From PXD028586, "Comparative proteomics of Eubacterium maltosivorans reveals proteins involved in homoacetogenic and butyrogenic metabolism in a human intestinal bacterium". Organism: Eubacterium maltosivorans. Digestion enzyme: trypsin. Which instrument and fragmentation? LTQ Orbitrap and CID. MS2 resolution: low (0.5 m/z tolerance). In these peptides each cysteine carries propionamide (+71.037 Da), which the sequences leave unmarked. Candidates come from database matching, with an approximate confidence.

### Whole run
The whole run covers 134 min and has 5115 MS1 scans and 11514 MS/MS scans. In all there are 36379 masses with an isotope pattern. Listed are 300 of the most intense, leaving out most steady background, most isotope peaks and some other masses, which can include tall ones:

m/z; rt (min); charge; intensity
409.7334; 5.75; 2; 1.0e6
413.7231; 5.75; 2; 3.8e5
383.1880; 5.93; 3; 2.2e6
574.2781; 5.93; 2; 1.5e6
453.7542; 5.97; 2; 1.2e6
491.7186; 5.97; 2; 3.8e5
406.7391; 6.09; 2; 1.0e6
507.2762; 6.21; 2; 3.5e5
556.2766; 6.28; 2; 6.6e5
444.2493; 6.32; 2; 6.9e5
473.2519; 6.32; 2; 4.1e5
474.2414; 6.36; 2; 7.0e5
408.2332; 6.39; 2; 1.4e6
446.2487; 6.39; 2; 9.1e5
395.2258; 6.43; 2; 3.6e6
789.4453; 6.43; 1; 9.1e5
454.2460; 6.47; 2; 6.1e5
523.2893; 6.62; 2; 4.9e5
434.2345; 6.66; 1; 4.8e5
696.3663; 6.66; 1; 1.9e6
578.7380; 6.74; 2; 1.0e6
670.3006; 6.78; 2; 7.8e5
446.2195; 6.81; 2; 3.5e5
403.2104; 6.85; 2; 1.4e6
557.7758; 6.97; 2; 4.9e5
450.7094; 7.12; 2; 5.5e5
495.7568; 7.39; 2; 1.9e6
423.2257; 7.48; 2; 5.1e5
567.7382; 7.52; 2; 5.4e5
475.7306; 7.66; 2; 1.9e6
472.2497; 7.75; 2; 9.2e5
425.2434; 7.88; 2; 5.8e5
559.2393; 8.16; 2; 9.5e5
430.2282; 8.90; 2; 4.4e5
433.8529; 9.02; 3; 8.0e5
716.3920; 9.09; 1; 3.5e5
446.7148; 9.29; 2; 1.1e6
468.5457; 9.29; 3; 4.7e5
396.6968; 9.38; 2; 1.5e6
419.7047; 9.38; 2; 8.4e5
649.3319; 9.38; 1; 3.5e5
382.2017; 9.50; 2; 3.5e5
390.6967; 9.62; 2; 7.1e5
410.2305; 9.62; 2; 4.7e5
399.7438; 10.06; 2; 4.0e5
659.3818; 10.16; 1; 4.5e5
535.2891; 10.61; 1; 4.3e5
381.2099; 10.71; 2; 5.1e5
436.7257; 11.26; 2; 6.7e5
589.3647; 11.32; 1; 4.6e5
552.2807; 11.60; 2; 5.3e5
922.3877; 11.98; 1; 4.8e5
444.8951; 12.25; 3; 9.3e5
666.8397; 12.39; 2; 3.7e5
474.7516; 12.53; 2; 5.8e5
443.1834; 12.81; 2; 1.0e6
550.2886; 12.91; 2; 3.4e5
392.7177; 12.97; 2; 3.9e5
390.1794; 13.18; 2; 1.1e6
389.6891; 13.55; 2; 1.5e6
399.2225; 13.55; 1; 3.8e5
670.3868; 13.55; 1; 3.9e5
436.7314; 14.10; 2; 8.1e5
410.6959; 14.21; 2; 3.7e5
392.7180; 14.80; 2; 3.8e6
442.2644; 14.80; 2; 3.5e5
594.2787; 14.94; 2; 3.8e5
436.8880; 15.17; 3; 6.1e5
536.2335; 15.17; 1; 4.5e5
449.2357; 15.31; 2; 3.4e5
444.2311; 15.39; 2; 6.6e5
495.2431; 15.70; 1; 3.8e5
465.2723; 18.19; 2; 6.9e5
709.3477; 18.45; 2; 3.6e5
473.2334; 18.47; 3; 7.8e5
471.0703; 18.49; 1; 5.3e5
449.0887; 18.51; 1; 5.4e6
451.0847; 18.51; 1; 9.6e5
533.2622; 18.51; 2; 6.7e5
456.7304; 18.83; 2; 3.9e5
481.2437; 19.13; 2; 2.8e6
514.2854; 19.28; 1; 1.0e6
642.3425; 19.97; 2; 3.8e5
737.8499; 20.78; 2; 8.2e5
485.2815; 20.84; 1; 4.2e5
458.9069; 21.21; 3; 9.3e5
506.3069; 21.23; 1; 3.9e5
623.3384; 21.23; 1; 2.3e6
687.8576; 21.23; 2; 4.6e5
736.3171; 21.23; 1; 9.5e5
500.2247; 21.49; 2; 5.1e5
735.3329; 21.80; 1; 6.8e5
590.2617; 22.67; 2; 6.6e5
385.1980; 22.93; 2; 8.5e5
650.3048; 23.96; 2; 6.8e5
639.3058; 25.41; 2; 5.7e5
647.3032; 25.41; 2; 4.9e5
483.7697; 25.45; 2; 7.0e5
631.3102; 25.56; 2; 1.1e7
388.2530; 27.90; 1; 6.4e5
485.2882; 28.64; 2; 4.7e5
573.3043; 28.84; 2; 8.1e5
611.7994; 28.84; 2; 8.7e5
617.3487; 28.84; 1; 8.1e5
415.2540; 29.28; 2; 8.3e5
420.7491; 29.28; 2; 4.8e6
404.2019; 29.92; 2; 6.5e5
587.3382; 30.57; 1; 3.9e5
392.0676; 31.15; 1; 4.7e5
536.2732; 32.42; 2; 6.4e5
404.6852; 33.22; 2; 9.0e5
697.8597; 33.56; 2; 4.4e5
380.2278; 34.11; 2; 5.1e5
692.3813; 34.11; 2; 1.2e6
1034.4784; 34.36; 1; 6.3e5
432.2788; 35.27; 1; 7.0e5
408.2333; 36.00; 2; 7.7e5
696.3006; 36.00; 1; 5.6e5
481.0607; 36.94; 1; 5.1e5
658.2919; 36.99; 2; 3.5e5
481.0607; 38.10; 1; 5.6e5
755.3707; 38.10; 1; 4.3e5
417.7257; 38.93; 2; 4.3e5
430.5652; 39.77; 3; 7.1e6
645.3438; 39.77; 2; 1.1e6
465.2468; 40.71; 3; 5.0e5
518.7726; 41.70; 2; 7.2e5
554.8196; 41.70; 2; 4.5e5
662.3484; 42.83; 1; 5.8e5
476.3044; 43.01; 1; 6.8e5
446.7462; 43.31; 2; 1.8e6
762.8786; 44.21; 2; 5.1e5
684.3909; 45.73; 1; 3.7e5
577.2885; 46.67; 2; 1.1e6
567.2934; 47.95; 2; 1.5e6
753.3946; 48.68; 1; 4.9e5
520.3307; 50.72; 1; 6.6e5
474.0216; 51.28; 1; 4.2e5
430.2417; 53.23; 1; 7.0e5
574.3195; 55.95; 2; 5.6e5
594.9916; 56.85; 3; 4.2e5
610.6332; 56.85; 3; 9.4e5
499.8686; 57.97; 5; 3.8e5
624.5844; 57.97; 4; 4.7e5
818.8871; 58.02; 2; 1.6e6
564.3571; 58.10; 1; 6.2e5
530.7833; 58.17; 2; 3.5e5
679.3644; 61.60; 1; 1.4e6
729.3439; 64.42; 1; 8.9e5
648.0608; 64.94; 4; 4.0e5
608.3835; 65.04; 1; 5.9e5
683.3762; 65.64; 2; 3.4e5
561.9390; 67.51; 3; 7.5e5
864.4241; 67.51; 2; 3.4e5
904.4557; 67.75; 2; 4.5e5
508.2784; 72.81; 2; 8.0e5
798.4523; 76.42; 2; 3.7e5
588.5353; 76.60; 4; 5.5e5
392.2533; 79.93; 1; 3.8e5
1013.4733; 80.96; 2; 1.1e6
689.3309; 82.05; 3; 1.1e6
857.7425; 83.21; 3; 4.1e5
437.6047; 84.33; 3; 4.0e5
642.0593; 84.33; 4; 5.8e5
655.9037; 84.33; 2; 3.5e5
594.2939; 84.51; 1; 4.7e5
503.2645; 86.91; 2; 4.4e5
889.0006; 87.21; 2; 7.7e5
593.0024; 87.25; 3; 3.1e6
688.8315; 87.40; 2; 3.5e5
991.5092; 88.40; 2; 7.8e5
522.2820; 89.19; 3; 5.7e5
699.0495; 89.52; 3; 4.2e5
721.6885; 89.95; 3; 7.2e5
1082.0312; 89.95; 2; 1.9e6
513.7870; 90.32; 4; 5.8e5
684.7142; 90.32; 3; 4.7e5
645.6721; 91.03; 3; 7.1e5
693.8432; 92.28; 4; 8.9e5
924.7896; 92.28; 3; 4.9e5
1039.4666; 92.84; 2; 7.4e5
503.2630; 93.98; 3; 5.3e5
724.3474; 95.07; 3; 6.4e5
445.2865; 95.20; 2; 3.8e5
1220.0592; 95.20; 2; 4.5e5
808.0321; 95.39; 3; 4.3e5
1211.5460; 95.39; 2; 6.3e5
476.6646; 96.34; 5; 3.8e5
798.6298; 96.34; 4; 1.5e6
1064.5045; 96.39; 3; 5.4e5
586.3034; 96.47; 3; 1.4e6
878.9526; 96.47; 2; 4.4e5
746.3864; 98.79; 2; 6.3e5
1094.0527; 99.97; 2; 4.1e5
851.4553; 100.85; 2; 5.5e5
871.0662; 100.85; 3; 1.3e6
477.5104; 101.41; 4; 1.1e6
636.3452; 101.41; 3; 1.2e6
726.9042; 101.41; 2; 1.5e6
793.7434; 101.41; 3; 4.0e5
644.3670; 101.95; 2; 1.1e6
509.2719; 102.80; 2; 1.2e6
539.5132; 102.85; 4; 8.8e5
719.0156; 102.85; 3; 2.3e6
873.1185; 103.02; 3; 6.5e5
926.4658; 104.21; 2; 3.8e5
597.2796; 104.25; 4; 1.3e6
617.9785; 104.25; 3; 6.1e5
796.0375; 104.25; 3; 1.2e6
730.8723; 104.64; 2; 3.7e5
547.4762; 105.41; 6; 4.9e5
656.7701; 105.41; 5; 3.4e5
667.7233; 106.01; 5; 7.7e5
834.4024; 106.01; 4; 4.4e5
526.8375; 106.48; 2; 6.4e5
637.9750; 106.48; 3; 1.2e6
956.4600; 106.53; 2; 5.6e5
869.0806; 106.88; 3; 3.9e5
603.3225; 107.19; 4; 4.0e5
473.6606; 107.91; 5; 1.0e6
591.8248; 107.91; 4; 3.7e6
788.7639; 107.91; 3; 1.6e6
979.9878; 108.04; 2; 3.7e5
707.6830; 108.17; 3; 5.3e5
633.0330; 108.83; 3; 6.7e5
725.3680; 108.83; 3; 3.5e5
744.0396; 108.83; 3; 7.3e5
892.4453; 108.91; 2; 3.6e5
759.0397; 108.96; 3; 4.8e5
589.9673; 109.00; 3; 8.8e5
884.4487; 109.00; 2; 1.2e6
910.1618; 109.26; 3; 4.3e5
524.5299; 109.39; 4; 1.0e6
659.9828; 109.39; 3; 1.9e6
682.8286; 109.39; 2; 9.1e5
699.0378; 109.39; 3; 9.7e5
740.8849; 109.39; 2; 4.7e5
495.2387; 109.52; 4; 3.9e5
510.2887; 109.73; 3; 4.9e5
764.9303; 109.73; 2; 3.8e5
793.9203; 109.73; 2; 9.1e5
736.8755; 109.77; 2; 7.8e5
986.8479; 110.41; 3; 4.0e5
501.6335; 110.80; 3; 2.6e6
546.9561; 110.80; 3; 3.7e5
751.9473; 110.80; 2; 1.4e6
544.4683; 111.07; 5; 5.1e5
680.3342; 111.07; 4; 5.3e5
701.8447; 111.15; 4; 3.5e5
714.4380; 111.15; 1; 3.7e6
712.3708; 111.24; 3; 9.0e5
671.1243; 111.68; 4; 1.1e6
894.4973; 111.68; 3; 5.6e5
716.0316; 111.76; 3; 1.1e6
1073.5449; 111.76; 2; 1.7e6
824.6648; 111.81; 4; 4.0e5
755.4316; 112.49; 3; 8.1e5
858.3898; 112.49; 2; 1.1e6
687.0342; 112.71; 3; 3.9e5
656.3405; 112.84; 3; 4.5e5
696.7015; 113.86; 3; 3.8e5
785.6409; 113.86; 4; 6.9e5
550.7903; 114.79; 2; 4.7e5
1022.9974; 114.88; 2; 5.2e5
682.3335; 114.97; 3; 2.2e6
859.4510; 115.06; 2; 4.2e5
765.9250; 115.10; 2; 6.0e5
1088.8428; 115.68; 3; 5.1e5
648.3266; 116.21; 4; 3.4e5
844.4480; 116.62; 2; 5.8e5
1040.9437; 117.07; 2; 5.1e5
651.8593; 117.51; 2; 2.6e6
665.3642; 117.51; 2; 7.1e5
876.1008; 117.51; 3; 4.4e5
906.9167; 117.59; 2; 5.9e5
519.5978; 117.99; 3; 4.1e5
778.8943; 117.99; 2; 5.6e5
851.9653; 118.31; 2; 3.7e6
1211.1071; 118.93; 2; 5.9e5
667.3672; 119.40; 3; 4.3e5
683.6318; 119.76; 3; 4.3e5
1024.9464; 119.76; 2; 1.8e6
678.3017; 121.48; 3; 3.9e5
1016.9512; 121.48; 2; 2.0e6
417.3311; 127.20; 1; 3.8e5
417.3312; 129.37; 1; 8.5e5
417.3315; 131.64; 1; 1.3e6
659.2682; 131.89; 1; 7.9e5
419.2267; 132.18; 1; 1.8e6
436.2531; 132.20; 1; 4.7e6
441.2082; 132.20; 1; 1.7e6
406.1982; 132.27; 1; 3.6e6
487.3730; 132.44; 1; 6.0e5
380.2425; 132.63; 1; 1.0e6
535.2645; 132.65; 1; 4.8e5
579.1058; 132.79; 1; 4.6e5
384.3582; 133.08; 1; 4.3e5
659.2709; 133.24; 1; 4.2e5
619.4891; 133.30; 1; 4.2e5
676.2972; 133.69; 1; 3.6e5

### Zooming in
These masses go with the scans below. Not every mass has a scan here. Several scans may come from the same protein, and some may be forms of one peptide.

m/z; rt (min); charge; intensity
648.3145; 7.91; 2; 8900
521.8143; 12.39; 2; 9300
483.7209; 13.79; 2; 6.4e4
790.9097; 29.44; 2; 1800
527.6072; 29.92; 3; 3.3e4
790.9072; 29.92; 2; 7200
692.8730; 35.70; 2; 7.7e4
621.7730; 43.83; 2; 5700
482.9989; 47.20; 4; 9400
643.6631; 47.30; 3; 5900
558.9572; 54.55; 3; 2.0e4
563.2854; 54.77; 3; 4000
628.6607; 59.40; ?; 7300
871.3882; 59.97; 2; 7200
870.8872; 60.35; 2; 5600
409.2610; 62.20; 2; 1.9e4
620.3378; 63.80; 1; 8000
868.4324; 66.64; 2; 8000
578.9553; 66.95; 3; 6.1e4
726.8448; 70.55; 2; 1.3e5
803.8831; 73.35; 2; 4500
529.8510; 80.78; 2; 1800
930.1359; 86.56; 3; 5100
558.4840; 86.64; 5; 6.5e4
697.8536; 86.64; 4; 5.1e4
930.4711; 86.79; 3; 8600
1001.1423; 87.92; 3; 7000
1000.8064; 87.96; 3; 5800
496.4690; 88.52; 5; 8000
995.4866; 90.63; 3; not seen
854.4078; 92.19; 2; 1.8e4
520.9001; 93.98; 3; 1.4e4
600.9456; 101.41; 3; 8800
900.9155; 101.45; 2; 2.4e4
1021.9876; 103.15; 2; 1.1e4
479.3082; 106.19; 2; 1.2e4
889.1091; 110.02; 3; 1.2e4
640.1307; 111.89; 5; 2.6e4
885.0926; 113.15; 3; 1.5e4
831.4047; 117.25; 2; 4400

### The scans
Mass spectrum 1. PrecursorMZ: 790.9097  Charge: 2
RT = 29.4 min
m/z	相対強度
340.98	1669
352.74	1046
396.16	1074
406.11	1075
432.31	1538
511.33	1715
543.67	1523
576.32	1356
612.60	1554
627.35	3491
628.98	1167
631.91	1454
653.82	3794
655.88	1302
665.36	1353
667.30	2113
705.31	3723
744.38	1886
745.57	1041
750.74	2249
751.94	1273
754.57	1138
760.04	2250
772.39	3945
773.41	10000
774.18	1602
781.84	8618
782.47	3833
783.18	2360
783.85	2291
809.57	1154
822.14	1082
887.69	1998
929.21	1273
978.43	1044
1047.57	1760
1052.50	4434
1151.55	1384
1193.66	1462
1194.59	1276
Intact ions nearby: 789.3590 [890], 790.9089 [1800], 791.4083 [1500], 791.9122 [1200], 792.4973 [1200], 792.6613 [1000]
Ranked matches:
1. ATVGTVGNLDHQNVR | 0.90
From: Large ribosomal subunit protein uL2 (rplB, A0A4V1GM18)
Ions assigned: 1052.50: y9 | 1151.55: y10 | 576.32: y10++ | 705.31: y13++ | 1193.66: b12 | 978.43: y8-NH3 | 511.33: b6-H2O | 1047.57: b11-H2O | 781.84: parent-H2O++ | 1194.59: b12 M+1

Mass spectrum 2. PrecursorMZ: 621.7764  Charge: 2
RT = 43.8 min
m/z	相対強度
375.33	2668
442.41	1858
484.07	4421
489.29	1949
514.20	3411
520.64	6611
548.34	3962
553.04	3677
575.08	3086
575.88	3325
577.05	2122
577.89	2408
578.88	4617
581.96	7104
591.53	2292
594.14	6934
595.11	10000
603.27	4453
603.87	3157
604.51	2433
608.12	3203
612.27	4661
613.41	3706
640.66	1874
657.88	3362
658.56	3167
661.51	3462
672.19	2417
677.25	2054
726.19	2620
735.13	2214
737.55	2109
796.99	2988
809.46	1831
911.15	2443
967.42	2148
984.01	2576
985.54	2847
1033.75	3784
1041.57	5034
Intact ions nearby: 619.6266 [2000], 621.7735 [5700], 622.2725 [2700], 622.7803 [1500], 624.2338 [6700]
Ranked matches:
1. SDESYLNMQR | 0.75
From: Biotin carboxylase (accC, A0A4P9C605), if the peptide is right
Ions assigned: 548.34: y4 | 661.51: y5 | 809.46: b7 | 677.25: b6-H2O

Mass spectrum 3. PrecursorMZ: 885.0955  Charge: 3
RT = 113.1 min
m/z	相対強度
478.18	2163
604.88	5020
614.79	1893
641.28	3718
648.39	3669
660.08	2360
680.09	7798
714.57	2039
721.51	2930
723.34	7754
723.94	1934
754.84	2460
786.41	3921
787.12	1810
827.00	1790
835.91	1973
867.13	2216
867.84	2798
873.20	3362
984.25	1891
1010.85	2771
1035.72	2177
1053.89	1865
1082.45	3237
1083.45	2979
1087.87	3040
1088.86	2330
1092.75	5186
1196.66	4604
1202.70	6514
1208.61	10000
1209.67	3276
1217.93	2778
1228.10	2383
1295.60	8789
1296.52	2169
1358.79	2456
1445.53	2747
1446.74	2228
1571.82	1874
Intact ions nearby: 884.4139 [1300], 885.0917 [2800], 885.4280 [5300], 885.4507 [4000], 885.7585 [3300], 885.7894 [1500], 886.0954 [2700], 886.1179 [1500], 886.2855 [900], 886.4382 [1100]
Ranked matches:
1. MHSFNPVGLVYLSPNNEIYTDSR | 0.90
From: ABC transporter substrate-binding protein (CPZ25_018605, A0A4P9CC44)
Ions assigned: 478.18: y4 | 641.28: y5 | 1208.61: y10 | 604.88: y10++ | 1295.60: y11 | 648.39: y11++ | 1571.82: y13 | 786.41: y13++ | 835.91: y14++ | 1082.45: b10 | 1358.79: b12 | 680.09: b12++ | 1445.53: b13 | 723.34: b13++ | 1196.66: b21++ | 827.00: y14-H2O++ | 614.79: b11-NH3++ or b11-H2O++ | 1209.67: y10 M+1 | 1296.52: y11 M+1

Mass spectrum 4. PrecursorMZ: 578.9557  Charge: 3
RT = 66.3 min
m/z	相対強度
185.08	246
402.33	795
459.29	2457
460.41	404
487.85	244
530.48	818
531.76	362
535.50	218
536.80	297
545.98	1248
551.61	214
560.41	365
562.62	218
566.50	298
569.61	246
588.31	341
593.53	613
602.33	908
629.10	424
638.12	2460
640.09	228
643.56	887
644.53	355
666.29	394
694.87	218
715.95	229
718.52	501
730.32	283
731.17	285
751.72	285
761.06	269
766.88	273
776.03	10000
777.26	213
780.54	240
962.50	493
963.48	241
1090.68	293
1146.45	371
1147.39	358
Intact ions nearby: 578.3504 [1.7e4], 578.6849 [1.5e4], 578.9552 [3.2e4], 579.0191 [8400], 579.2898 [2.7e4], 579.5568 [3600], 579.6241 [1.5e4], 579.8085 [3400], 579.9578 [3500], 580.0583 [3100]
Ranked matches:
1. AIDDMVADGTAAEISKK | 0.90
From: Amino acid ABC transporter substrate-binding protein (CPZ25_014565, A0A4P9CA69)
Ions assigned: 1090.68: y11 | 545.98: y11++ | 718.52: y14++ | 776.03: y15++ | 185.08: b2 | 566.50: b12++ | 530.48: b11++ or b16+++

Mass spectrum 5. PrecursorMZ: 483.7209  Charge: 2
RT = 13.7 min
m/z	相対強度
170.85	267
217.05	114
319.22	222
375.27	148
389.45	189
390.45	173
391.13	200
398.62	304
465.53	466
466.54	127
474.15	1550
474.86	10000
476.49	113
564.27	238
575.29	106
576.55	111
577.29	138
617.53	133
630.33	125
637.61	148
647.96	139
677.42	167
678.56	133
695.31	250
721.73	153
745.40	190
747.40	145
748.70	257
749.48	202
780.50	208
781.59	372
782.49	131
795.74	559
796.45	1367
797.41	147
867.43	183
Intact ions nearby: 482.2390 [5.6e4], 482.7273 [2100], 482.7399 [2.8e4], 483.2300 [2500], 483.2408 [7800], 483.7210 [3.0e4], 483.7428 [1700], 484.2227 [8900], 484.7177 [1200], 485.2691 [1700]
Ranked matches: no confident match

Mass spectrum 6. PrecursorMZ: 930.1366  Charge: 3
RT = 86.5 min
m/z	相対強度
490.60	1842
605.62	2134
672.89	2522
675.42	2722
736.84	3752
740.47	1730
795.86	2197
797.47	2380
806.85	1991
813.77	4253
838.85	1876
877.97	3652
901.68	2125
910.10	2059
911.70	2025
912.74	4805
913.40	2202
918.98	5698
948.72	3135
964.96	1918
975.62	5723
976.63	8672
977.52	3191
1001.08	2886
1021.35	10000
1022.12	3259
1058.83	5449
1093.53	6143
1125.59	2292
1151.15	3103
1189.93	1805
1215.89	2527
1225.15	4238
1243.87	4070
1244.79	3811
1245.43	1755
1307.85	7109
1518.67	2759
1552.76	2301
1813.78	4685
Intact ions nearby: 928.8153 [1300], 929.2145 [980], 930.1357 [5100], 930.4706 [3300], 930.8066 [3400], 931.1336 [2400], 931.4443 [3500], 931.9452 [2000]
Ranked matches:
1. VAGIEYDPNRSSNIALIHYADGEKR | 0.90
From: Large ribosomal subunit protein uL2 (rplB, A0A4V1GM18)
Ions assigned: 675.42: y6 | 975.62: y8 | 1021.35: y18++ | 1813.78: b17 | 1093.53: b20++ | 1243.87: b23++ | 1307.85: b24++ | 1215.89: y21-H2O++

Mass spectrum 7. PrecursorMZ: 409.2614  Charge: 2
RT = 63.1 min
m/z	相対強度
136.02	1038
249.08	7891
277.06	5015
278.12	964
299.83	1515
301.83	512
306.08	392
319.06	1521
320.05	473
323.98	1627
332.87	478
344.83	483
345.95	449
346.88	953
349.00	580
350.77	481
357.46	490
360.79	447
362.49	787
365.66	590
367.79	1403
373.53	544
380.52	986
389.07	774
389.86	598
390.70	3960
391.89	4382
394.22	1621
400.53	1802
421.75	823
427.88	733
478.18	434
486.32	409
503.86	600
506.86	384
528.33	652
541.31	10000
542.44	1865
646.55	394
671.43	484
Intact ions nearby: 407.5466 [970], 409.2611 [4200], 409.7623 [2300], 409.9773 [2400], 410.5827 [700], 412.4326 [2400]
Ranked matches:
1. YIIAPLK | 0.85
From: Large ribosomal subunit protein uL2 (rplB, A0A4V1GM18)
Ions assigned: 541.31: y5 | 277.06: b2 | 671.43: b6 | 249.08: a2 | 542.44: y5 M+1

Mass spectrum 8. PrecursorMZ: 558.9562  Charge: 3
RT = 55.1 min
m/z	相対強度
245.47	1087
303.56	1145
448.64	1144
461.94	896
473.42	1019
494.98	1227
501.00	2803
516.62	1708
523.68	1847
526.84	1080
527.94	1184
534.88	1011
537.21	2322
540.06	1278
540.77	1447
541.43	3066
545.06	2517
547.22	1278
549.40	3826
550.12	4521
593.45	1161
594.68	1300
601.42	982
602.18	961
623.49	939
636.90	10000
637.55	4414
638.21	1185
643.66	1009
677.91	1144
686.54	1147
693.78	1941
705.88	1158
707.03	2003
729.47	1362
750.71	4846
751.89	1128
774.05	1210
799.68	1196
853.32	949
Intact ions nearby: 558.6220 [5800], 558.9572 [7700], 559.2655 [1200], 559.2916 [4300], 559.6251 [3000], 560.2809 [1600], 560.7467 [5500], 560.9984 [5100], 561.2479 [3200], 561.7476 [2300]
Ranked matches:
1. SSNIALIHYADGEKR as its M+1 isotope | 0.80
2. SSN(deam)IALIHYADGEKR | 0.05
From: Large ribosomal subunit protein uL2 (rplB, A0A4V1GM18)
Ions assigned (top candidate): 545.06: y9++ | 601.42: y10++ | 636.90: y11++ | 693.78: y12++ | 473.42: b5 | 593.45: b11++ | 686.54: b13++ | 750.71: y13++ or b14++

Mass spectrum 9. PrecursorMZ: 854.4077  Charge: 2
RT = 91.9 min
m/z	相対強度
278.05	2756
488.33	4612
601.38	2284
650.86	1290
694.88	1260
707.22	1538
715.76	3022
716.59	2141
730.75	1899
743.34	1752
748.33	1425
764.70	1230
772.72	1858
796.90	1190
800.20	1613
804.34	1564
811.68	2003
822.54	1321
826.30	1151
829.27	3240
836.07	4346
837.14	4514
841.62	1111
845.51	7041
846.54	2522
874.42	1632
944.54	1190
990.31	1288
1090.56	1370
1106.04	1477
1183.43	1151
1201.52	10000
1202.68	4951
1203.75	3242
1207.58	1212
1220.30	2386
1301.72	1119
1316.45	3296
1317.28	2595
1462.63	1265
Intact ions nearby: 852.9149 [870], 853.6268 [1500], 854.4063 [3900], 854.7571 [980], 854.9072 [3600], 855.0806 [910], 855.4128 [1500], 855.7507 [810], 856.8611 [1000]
Ranked matches:
1. YNNPEFNDLINQAR | 0.99
From: ABC transporter substrate-binding protein (CPZ25_018605, A0A4P9CC44)
Ions assigned: 488.33: y4 | 601.38: y5 | 829.27: y7 | 1090.56: y9 | 1316.45: y11 | 715.76: y12++ | 772.72: y13++ | 278.05: b2 | 1220.30: b10 | 1462.63: b12 | 748.33: b6-NH3 | 845.51: parent-H2O++ | 1317.28: y11 M+1

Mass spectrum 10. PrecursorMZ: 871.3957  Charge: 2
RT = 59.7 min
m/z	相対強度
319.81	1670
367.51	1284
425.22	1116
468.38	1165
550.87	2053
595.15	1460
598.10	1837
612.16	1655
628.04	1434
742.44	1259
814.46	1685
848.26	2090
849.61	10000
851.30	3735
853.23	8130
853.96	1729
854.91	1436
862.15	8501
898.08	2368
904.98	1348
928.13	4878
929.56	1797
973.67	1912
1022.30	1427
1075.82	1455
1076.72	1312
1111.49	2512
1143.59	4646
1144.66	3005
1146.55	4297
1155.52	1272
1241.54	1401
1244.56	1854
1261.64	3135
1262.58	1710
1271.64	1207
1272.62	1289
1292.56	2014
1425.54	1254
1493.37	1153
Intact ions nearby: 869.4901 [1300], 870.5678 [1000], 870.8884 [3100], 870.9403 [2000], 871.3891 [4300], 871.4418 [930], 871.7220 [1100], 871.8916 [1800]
Ranked matches:
1. GSTAYDAFEADDIHTK as its M+1 isotope | 0.80
From: Amino acid ABC transporter substrate-binding protein (CPZ25_014565, A0A4P9CA69), if the peptide is right
Ions assigned: 928.13: y8 | 1146.55: y10 | 1261.64: y11 | 595.15: b6 | 1244.56: y11-NH3 | 862.15: parent-H2O++ | 1262.58: y11 M+1

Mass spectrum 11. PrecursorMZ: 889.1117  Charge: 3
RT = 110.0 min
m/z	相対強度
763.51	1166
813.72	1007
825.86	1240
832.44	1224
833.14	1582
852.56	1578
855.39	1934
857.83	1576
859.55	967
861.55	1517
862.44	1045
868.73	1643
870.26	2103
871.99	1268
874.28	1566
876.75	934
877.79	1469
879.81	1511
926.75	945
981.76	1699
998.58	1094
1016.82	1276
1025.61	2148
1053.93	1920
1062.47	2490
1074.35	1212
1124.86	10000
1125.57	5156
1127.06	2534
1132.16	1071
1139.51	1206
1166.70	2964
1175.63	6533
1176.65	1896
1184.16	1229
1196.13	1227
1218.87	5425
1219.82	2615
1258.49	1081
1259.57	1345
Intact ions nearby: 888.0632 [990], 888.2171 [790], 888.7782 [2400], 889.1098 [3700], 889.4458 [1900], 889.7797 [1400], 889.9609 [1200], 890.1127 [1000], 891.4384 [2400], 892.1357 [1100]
Ranked matches:
1. EALSYAVDREALCDELLSGAATPAK as its M+1 isotope | 0.30
From: ABC transporter substrate-binding protein (CPZ25_018605, A0A4P9CC44), if the peptide is right
Ions assigned: 1025.61: b18++ | 1053.93: b19++ | 1124.86: b21++ | 1175.63: b22++

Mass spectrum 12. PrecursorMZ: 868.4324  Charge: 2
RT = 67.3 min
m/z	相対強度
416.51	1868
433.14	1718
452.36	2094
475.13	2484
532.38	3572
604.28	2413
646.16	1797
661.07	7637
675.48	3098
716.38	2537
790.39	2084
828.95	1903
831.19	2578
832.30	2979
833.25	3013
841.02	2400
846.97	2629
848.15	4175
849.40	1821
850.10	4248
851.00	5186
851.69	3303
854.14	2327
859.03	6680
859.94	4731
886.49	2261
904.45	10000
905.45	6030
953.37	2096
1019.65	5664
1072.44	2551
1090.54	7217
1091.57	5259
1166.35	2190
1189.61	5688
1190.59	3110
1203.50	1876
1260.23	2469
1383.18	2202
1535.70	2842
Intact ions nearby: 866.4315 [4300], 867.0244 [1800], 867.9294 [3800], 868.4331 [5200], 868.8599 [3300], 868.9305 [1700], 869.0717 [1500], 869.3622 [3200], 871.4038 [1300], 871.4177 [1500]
Ranked matches:
1. AIDDMVADGTAAEISKK as its M+1 isotope | 0.99
From: Amino acid ABC transporter substrate-binding protein (CPZ25_014565, A0A4P9CA69)
Ions assigned: 475.13: y4 | 604.28: y5 | 675.48: y6 | 904.45: y9 | 1019.65: y10 | 1090.54: y11 | 1189.61: y12 | 661.07: y13++ | 832.30: y16++ | 716.38: b7 | 831.19: b8 | 886.49: y9-H2O | 1072.44: y11-H2O | 859.03: parent-H2O++ | 905.45: y9 M+1 | 1091.57: y11 M+1 | 1190.59: y12 M+1

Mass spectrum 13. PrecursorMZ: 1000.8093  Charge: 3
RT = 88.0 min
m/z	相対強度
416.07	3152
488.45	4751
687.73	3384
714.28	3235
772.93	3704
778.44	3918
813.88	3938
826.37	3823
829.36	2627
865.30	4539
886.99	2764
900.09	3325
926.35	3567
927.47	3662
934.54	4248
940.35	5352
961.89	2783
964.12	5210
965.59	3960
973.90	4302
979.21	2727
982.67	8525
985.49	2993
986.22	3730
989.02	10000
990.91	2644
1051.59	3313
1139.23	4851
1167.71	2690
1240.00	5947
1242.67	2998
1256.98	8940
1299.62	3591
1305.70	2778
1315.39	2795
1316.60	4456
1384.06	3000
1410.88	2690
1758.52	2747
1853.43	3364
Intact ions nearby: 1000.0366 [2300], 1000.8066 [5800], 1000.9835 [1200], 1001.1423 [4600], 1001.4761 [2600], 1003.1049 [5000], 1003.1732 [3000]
Against scan 9, the neutral mass is about 1292.61 Da heavier. Recurring here: scan 9's y4, y7, y11 and y13++.
Ranked matches:
1. M(ox)SATTTQQVSNKYNNPEFNDLINQAR | 0.90
From: ABC transporter substrate-binding protein (CPZ25_018605, A0A4P9CC44)
Ions assigned: 488.45: y4 | 714.28: y6 | 829.36: y7 | 1316.60: y11 | 772.93: y13++ | 1384.06: y24++ | 865.30: b8 | 1051.59: b10 | 1256.98: b22++

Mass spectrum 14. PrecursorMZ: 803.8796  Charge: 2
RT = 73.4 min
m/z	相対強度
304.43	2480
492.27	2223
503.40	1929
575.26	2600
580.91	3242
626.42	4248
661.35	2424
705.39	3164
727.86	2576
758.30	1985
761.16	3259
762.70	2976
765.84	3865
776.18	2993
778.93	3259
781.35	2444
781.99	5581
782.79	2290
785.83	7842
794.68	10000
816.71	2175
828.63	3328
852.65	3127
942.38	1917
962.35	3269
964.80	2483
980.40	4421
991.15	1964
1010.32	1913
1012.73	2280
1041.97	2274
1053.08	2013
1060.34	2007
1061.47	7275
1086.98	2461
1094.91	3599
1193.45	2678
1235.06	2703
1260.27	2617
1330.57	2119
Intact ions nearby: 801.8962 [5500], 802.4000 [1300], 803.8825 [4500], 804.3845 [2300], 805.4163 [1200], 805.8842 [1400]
Ranked matches:
1. AIDDMVADGTAAEISK | 0.90
From: Amino acid ABC transporter substrate-binding protein (CPZ25_014565, A0A4P9CA69)
Ions assigned: 776.18: y8 | 962.35: y10 | 1061.47: y11 | 1060.34: b11 | 1260.27: b13 | 758.30: y8-H2O | 794.68: parent-H2O++

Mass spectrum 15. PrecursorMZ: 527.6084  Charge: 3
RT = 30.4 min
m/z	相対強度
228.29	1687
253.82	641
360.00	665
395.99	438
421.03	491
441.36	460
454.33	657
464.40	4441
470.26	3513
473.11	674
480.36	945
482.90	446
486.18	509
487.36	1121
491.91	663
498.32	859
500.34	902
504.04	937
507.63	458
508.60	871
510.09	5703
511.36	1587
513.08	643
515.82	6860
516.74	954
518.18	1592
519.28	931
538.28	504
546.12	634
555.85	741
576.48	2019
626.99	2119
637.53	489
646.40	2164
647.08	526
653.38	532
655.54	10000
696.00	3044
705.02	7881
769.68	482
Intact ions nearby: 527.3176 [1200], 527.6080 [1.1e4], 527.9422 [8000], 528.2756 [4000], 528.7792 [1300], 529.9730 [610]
Ranked matches:
1. ATVGTVGNLDHQNVR | 0.99
From: Large ribosomal subunit protein uL2 (rplB, A0A4V1GM18)
Ions assigned: 653.38: y5 | 441.36: y7++ | 576.48: y10++ | 626.99: y11++ | 655.54: y12++ | 705.02: y13++ | 470.26: y13+++ | 504.04: y14+++ | 511.36: b6-H2O | 464.40: b10++ or y13-H2O+++ | 498.32: y8++ or y4-H2O

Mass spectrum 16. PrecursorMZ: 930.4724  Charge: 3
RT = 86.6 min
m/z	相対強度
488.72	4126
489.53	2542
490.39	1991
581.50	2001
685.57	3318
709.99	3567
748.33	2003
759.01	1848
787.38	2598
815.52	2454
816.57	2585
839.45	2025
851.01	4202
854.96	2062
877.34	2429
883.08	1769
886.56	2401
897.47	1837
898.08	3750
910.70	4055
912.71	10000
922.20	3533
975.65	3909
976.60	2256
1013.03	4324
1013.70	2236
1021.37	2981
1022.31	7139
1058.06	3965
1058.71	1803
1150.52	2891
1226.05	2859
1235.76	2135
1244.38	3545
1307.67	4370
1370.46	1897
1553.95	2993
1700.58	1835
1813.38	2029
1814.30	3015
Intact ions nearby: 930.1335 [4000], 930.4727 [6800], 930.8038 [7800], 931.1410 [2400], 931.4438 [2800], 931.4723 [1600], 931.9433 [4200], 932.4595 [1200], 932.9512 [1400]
Ranked matches:
1. VAGIEYDPNRSSNIALIHYADGEKR as its M+1 isotope | 0.80
From: Large ribosomal subunit protein uL2 (rplB, A0A4V1GM18), if the peptide is right
Ions assigned: 975.65: y8 | 488.72: y8++ | 1021.37: y18++ | 897.47: y24+++ | 748.33: b7 | 759.01: b14++ | 851.01: b16++ | 1814.30: b17 | 1150.52: b21++ | 1307.67: b24++ | 976.60: y8 M+1

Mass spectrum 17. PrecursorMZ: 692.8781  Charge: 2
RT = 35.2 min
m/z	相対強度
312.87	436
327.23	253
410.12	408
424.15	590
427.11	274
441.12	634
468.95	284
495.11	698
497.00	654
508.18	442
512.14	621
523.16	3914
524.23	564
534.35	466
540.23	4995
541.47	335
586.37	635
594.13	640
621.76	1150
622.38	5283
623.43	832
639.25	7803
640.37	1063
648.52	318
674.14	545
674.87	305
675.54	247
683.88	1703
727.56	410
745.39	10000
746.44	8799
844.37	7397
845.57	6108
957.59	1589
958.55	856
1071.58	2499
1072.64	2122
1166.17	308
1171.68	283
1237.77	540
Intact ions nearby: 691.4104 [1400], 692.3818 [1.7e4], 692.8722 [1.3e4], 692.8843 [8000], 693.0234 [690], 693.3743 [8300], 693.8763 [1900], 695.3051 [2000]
Ranked matches: not identified

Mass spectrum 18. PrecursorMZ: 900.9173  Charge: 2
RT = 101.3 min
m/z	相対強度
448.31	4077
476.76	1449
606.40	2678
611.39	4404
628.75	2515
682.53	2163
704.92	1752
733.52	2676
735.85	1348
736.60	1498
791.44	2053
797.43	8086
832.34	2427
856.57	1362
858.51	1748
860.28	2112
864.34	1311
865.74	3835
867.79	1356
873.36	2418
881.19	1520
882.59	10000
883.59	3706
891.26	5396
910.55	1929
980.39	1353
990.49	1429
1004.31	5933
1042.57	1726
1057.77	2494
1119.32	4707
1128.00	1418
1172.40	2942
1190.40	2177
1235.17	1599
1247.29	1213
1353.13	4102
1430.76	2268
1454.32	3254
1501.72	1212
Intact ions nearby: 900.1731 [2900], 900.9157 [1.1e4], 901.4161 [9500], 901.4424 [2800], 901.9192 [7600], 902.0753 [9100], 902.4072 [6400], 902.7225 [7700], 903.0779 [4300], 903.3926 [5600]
Ranked matches:
1. VAEAEEDFIDAYTTAR | 0.99
From: Biotin carboxylase (accC, A0A4P9C605)
Ions assigned: 448.31: y4 | 611.39: y5 | 682.53: y6 | 797.43: y7 | 910.55: y8 | 1430.76: y12 | 1501.72: y13 | 891.26: b8 | 1004.31: b9 | 1119.32: b10 | 1190.40: b11 | 873.36: b8-H2O | 1172.40: y10 or b11-H2O

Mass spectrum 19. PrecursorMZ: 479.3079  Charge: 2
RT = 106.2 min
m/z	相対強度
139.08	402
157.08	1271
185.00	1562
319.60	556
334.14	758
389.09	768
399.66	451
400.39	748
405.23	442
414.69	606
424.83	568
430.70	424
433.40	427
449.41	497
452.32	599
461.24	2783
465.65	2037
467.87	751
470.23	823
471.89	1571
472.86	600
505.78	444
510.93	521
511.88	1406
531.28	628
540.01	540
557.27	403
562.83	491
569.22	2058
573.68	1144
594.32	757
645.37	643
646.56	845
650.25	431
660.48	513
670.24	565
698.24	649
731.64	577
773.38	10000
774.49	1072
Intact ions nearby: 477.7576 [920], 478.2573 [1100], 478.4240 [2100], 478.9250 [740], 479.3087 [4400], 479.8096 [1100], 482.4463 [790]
Ranked matches:
1. AIGFPVLIK | 0.95
From: Biotin carboxylase (accC, A0A4P9C605)
Ions assigned: 569.22: y5 | 773.38: y7 | 185.00: b2 | 389.09: b4 | 698.24: b7 | 157.08: a2 | 470.23: parent-H2O++ | 774.49: y7 M+1

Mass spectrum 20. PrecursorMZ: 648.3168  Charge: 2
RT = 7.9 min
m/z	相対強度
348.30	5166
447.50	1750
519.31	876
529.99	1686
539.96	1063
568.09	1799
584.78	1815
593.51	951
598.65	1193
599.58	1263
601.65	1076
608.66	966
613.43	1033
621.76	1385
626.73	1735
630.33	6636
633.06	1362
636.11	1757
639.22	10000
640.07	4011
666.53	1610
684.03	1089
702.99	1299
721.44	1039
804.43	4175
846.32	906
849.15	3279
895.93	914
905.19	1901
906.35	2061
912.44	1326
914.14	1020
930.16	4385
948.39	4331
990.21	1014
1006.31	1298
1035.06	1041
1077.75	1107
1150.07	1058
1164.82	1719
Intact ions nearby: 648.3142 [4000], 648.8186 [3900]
Ranked matches:
1. MSATTTQQVSNK | 0.99
From: ABC transporter substrate-binding protein (CPZ25_018605, A0A4P9CC44)
Ions assigned: 348.30: y3 | 804.43: y7 | 905.19: y8 | 1006.31: y9 | 1077.75: y10 | 721.44: b7 | 849.15: b8 | 948.39: b9 | 639.22: parent-H2O++

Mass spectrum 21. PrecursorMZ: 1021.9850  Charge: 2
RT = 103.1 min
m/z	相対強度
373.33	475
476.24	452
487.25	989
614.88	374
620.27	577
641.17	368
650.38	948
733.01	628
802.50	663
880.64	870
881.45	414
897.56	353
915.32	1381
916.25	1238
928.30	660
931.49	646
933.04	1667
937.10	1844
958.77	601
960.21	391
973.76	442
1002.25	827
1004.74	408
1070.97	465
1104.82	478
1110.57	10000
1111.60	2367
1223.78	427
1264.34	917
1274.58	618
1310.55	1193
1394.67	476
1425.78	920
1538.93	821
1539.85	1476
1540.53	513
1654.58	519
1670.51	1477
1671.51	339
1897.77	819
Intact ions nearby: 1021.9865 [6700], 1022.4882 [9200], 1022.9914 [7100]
Ranked matches:
1. GLLGYNDSLPAYEYNPEK | 0.99
From: ABC transporter substrate-binding protein (CPZ25_018605, A0A4P9CC44)
Ions assigned: 373.33: y3 | 487.25: y4 | 650.38: y5 | 1110.57: y9 | 1223.78: y10 | 1310.55: y11 | 1425.78: y12 | 1539.85: y13 | 880.64: y15++ | 937.10: y16++ | 1264.34: b12 | 1670.51: b15 | 802.50: b8-H2O | 915.32: b9-H2O | 476.24: a5 | 1111.60: y9 M+1 | 1671.51: b15 M+1

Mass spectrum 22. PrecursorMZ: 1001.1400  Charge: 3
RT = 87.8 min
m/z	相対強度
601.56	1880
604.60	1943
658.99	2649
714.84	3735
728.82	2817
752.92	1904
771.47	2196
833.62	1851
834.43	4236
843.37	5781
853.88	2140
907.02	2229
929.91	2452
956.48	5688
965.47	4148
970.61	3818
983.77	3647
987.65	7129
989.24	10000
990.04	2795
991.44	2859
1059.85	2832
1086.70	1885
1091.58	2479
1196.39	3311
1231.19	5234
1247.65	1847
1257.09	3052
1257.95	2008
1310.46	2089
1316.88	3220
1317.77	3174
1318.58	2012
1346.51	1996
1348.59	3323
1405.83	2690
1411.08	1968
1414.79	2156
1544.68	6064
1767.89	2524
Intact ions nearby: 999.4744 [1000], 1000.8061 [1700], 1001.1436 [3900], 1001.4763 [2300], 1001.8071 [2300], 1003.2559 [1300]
Ranked matches:
1. M(ox)SATTTQQ(deam)VSNKYNNPEFNDLINQAR | 0.15
2. M(ox)SATTTQ(deam)QVSNKYNNPEFNDLINQAR | 0.15
3. M(ox)SATTTQQVSNKYNN(deam)PEFNDLINQAR | 0.10
4. M(ox)SATTTQQVSN(deam)KYNNPEFNDLINQAR | 0.10
From: ABC transporter substrate-binding protein (CPZ25_018605, A0A4P9CC44), if the peptide is right
Ions assigned (top candidate): 601.56: y5 | 1316.88: y11 | 658.99: y11++ | 1544.68: y13 | 1247.65: y21++ | 1348.59: y23++ | 965.47: b9 | 843.37: b15++ | 956.48: b17++ | 1059.85: y18-H2O++ | 834.43: b15-H2O++ | 1317.77: y11 M+1

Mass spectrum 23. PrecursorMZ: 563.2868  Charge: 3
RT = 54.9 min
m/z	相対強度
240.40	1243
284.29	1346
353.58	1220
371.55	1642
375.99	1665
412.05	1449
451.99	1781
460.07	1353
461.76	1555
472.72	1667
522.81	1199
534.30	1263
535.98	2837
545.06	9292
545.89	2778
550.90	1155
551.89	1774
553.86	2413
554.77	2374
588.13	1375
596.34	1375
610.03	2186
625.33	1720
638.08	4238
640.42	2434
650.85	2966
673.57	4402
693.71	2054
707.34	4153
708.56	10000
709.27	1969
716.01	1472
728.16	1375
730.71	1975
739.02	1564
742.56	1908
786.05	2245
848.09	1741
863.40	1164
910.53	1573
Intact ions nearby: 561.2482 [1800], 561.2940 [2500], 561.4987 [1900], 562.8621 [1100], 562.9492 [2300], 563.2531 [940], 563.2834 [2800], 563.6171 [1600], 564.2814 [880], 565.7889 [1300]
Ranked matches: unidentified

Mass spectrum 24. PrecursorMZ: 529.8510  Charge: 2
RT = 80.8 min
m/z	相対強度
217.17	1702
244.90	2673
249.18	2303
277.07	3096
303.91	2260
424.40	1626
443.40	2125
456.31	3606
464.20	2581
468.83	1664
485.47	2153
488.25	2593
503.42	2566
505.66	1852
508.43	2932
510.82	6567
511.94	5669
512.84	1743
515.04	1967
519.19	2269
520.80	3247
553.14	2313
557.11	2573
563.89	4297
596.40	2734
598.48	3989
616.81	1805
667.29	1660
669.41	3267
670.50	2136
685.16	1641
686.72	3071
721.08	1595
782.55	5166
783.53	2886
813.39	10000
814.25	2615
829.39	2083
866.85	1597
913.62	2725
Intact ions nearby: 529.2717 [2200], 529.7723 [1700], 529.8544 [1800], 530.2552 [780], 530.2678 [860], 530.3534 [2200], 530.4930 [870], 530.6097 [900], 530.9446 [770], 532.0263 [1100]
Ranked matches:
1. YIIAPLKLK | 0.60
From: Large ribosomal subunit protein uL2 (rplB, A0A4V1GM18), if the peptide is right
Ions assigned: 598.48: y5 | 669.41: y6 | 782.55: y7 | 277.07: b2 | 249.18: a2 | 520.80: parent-H2O++ | 783.53: y7 M+1

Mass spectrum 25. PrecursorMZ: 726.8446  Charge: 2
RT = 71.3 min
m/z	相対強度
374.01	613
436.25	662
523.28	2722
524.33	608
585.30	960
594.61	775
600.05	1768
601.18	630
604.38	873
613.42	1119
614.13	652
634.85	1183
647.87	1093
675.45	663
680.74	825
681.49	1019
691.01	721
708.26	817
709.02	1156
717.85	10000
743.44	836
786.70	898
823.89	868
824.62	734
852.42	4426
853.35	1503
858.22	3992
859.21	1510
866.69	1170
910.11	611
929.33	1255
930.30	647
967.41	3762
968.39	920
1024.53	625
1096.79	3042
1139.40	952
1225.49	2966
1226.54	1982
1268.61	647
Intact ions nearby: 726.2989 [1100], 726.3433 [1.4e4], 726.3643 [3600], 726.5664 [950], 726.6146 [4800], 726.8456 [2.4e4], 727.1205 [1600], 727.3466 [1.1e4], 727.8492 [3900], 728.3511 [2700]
Ranked matches:
1. ALEDGTADSLEGFK | 0.90
2. LIEEDPTMSFNR as its M+1 isotope | 0.05
From: ABC transporter substrate-binding protein (CPZ25_018605, A0A4P9CC44)
Ions assigned (top candidate): 967.41: y9 | 1024.53: y10 | 1139.40: y11 | 1268.61: y12 | 634.85: y12++ | 717.85: parent-H2O++ | 968.39: y9 M+1

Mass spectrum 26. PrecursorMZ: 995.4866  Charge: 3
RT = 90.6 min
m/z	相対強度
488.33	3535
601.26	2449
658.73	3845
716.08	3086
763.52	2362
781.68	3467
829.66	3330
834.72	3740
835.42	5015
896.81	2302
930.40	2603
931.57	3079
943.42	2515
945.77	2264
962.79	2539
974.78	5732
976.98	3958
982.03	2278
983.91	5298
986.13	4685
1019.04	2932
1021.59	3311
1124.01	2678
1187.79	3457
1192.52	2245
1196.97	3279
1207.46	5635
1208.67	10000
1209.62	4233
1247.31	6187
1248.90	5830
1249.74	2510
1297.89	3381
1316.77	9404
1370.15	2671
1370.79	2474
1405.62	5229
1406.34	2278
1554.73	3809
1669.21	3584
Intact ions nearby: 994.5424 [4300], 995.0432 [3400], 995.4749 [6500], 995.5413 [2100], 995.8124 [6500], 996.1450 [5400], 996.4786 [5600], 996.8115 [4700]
Against scan 13, this peptide measures about 15.97 Da lighter. Shared peaks include that scan's y4, y7 and y11.
Ranked matches:
1. MSATTTQQVSNKYNNPEFNDLINQAR | 0.90
From: ABC transporter substrate-binding protein (CPZ25_018605, A0A4P9CC44)
Ions assigned: 488.33: y4 | 601.26: y5 | 829.66: y7 | 943.42: y8 | 1316.77: y11 | 716.08: y12++ | 1019.04: y17++ | 1196.97: y20++ | 1247.31: y21++ | 1297.89: y22++ | 1554.73: b14 | 1021.59: b18++ | 1192.52: b21++ | 1370.15: b24++ | 1405.62: b25++ | 930.40: b9-H2O | 1124.01: y19-H2O++ or y19-NH3++

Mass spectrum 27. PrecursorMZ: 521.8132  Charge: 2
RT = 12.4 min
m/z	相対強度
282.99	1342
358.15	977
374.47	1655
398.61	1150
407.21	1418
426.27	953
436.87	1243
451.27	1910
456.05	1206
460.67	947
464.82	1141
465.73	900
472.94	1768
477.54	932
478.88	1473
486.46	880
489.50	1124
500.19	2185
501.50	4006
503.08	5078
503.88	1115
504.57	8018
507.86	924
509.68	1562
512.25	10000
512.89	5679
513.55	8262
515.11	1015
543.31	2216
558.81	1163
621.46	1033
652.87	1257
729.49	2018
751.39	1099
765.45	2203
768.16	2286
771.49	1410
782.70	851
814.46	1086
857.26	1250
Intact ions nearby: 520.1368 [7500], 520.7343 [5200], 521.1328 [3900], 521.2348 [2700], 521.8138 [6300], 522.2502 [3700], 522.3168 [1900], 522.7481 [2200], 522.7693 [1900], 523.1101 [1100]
Ranked matches:
1. NDQVIVVKK | 0.98
From: Amino acid ABC transporter substrate-binding protein (CPZ25_014565, A0A4P9CA69)
Ions assigned: 407.21: y7++ | 464.82: y8++ | 768.16: b7 | 512.89: parent-H2O++ | 513.55: parent-NH3++

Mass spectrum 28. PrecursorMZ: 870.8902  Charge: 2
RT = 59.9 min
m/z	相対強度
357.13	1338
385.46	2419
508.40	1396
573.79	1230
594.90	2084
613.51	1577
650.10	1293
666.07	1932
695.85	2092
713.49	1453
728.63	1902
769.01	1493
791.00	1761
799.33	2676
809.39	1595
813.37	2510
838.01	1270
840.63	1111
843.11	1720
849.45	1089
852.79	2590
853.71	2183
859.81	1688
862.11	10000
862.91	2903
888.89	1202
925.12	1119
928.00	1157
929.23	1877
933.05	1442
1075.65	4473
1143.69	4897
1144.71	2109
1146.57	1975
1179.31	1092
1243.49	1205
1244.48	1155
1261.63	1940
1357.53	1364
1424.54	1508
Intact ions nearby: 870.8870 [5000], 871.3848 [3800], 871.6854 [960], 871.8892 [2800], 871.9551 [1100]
Ranked matches:
1. GSTAYDAFEADDIHTK | 0.99
From: Amino acid ABC transporter substrate-binding protein (CPZ25_014565, A0A4P9CA69)
Ions assigned: 385.46: y3 | 613.51: y5 | 728.63: y6 | 799.33: y7 | 1075.65: y9 | 1146.57: y10 | 573.79: y10++ | 1261.63: y11 | 1424.54: y12 | 666.07: b7 | 813.37: b8 | 1243.49: b12 | 862.11: parent-H2O++ | 1244.48: b12 M+1

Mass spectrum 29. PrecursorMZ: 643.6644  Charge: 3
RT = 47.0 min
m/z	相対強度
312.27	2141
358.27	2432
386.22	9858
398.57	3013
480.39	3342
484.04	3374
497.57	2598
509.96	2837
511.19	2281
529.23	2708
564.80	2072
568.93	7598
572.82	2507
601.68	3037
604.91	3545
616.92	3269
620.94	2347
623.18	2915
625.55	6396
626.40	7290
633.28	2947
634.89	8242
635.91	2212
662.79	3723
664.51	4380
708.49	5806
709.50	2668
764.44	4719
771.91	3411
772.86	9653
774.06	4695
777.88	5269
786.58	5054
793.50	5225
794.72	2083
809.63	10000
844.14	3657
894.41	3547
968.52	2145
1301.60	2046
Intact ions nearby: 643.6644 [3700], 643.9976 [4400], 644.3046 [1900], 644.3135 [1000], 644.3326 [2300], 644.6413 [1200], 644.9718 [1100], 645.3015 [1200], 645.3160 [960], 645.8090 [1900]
Ranked matches:
1. NKDGVPGKVAGIEYDPNR | 0.90
From: Large ribosomal subunit protein uL2 (rplB, A0A4V1GM18)
Ions assigned: 386.22: y3 | 664.51: y5 | 793.50: y6 | 708.49: y13++ | 786.58: y15++ | 844.14: y16++ | 358.27: b3 | 484.04: b10++ | 568.93: b12++ | 633.28: b13++ | 772.86: b15++

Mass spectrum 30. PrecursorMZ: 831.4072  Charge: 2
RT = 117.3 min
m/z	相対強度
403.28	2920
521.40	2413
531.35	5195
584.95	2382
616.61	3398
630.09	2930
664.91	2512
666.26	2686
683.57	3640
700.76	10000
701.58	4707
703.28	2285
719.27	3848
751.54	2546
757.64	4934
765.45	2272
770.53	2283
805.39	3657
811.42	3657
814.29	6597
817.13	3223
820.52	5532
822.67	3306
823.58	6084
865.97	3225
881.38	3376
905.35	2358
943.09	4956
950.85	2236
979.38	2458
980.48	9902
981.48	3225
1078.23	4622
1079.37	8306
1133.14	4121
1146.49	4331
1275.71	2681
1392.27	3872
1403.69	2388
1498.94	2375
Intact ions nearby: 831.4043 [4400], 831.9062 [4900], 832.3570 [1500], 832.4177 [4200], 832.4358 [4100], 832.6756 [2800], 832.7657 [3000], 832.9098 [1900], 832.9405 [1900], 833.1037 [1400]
Ranked matches:
1. FDTGYVDTFVQELK | 0.90
From: Biotin carboxylase (accC, A0A4P9C605)
Ions assigned: 616.61: y5 | 700.76: y12++ | 683.57: b6 | 403.28: b4-H2O | 1498.94: b13-NH3 | 770.53: a7 | 822.67: parent-H2O++

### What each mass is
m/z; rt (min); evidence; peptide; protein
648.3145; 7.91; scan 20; MSATTTQQVSNK; ABC transporter substrate-binding protein (A0A4P9CC44)
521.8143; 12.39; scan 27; NDQVIVVKK; Amino acid ABC transporter substrate-binding protein (A0A4P9CA69)
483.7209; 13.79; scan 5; not assigned; -
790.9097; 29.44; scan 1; ATVGTVGNLDHQNVR; rplB
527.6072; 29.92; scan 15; ATVGTVGNLDHQNVR; rplB
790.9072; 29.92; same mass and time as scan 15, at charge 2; ATVGTVGNLDHQNVR; rplB
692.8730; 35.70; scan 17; not assigned; -
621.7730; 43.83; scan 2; SDESYLNMQR (uncertain); accC, if the peptide is right
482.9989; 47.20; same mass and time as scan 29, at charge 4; NKDGVPGKVAGIEYDPNR; rplB
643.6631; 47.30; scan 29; NKDGVPGKVAGIEYDPNR; rplB
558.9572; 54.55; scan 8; SSNIALIHYADGEKR as its M+1 isotope (uncertain); rplB
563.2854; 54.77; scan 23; not assigned; -
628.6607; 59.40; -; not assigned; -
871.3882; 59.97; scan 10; GSTAYDAFEADDIHTK as its M+1 isotope (uncertain); Amino acid ABC transporter substrate-binding protein (A0A4P9CA69), if the peptide is right
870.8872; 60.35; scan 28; GSTAYDAFEADDIHTK; Amino acid ABC transporter substrate-binding protein (A0A4P9CA69)
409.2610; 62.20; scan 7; YIIAPLK; rplB
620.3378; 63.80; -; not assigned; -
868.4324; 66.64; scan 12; AIDDMVADGTAAEISKK as its M+1 isotope; Amino acid ABC transporter substrate-binding protein (A0A4P9CA69)
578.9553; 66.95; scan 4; AIDDMVADGTAAEISKK; Amino acid ABC transporter substrate-binding protein (A0A4P9CA69)
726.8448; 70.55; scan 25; ALEDGTADSLEGFK; ABC transporter substrate-binding protein (A0A4P9CC44)
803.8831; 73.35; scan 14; AIDDMVADGTAAEISK; Amino acid ABC transporter substrate-binding protein (A0A4P9CA69)
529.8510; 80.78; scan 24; YIIAPLKLK (uncertain); rplB, if the peptide is right
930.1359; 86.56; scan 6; VAGIEYDPNRSSNIALIHYADGEKR; rplB
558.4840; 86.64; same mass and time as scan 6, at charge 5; VAGIEYDPNRSSNIALIHYADGEKR; rplB
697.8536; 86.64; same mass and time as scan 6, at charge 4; VAGIEYDPNRSSNIALIHYADGEKR; rplB
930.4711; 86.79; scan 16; VAGIEYDPNRSSNIALIHYADGEKR as its M+1 isotope (uncertain); rplB, if the peptide is right
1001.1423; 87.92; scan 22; M(ox)SATTTQQ(deam)VSNKYNNPEFNDLINQAR (only a guess); ABC transporter substrate-binding protein (A0A4P9CC44), if the peptide is right
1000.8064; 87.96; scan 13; M(ox)SATTTQQVSNKYNNPEFNDLINQAR; ABC transporter substrate-binding protein (A0A4P9CC44)
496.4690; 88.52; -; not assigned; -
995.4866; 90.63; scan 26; MSATTTQQVSNKYNNPEFNDLINQAR; ABC transporter substrate-binding protein (A0A4P9CC44)
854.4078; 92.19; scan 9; YNNPEFNDLINQAR; ABC transporter substrate-binding protein (A0A4P9CC44)
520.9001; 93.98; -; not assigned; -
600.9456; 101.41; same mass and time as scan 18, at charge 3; VAEAEEDFIDAYTTAR; accC
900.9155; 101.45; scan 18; VAEAEEDFIDAYTTAR; accC
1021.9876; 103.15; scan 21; GLLGYNDSLPAYEYNPEK; ABC transporter substrate-binding protein (A0A4P9CC44)
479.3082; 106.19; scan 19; AIGFPVLIK; accC
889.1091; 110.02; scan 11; EALSYAVDREALCDELLSGAATPAK as its M+1 isotope (only a guess); ABC transporter substrate-binding protein (A0A4P9CC44), if the peptide is right
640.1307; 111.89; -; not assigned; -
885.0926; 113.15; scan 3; MHSFNPVGLVYLSPNNEIYTDSR; ABC transporter substrate-binding protein (A0A4P9CC44)
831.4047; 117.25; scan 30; FDTGYVDTFVQELK; accC

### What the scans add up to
- Scans 1, 6, 7, 8, 15 and 29: 5 peptides of Large ribosomal subunit protein uL2 (rplB, A0A4V1GM18). These scans cover residues 70-109 and 190-204 of its 277 residues. Scans 16 and 24 may belong here too.
- Scans 3, 9, 13, 20, 21, 25 and 26: 6 peptides of ABC transporter substrate-binding protein (CPZ25_018605, A0A4P9CC44). These scans cover residues 143-156, 281-303, 336-353 and 439-464 of its 525 residues. Scans 11 and 22 may belong here too.
- Scans 4, 12, 14, 27 and 28: 4 peptides of Amino acid ABC transporter substrate-binding protein (CPZ25_014565, A0A4P9CA69). These scans cover residues 128-136, 156-171 and 244-260 of its 271 residues. Scan 10 may belong here too.
- Scans 18, 19 and 30: 3 peptides of Biotin carboxylase (accC, A0A4P9C605). These scans cover residues 149-157, 169-184 and 435-448 of its 454 residues. Scan 2 may belong here too.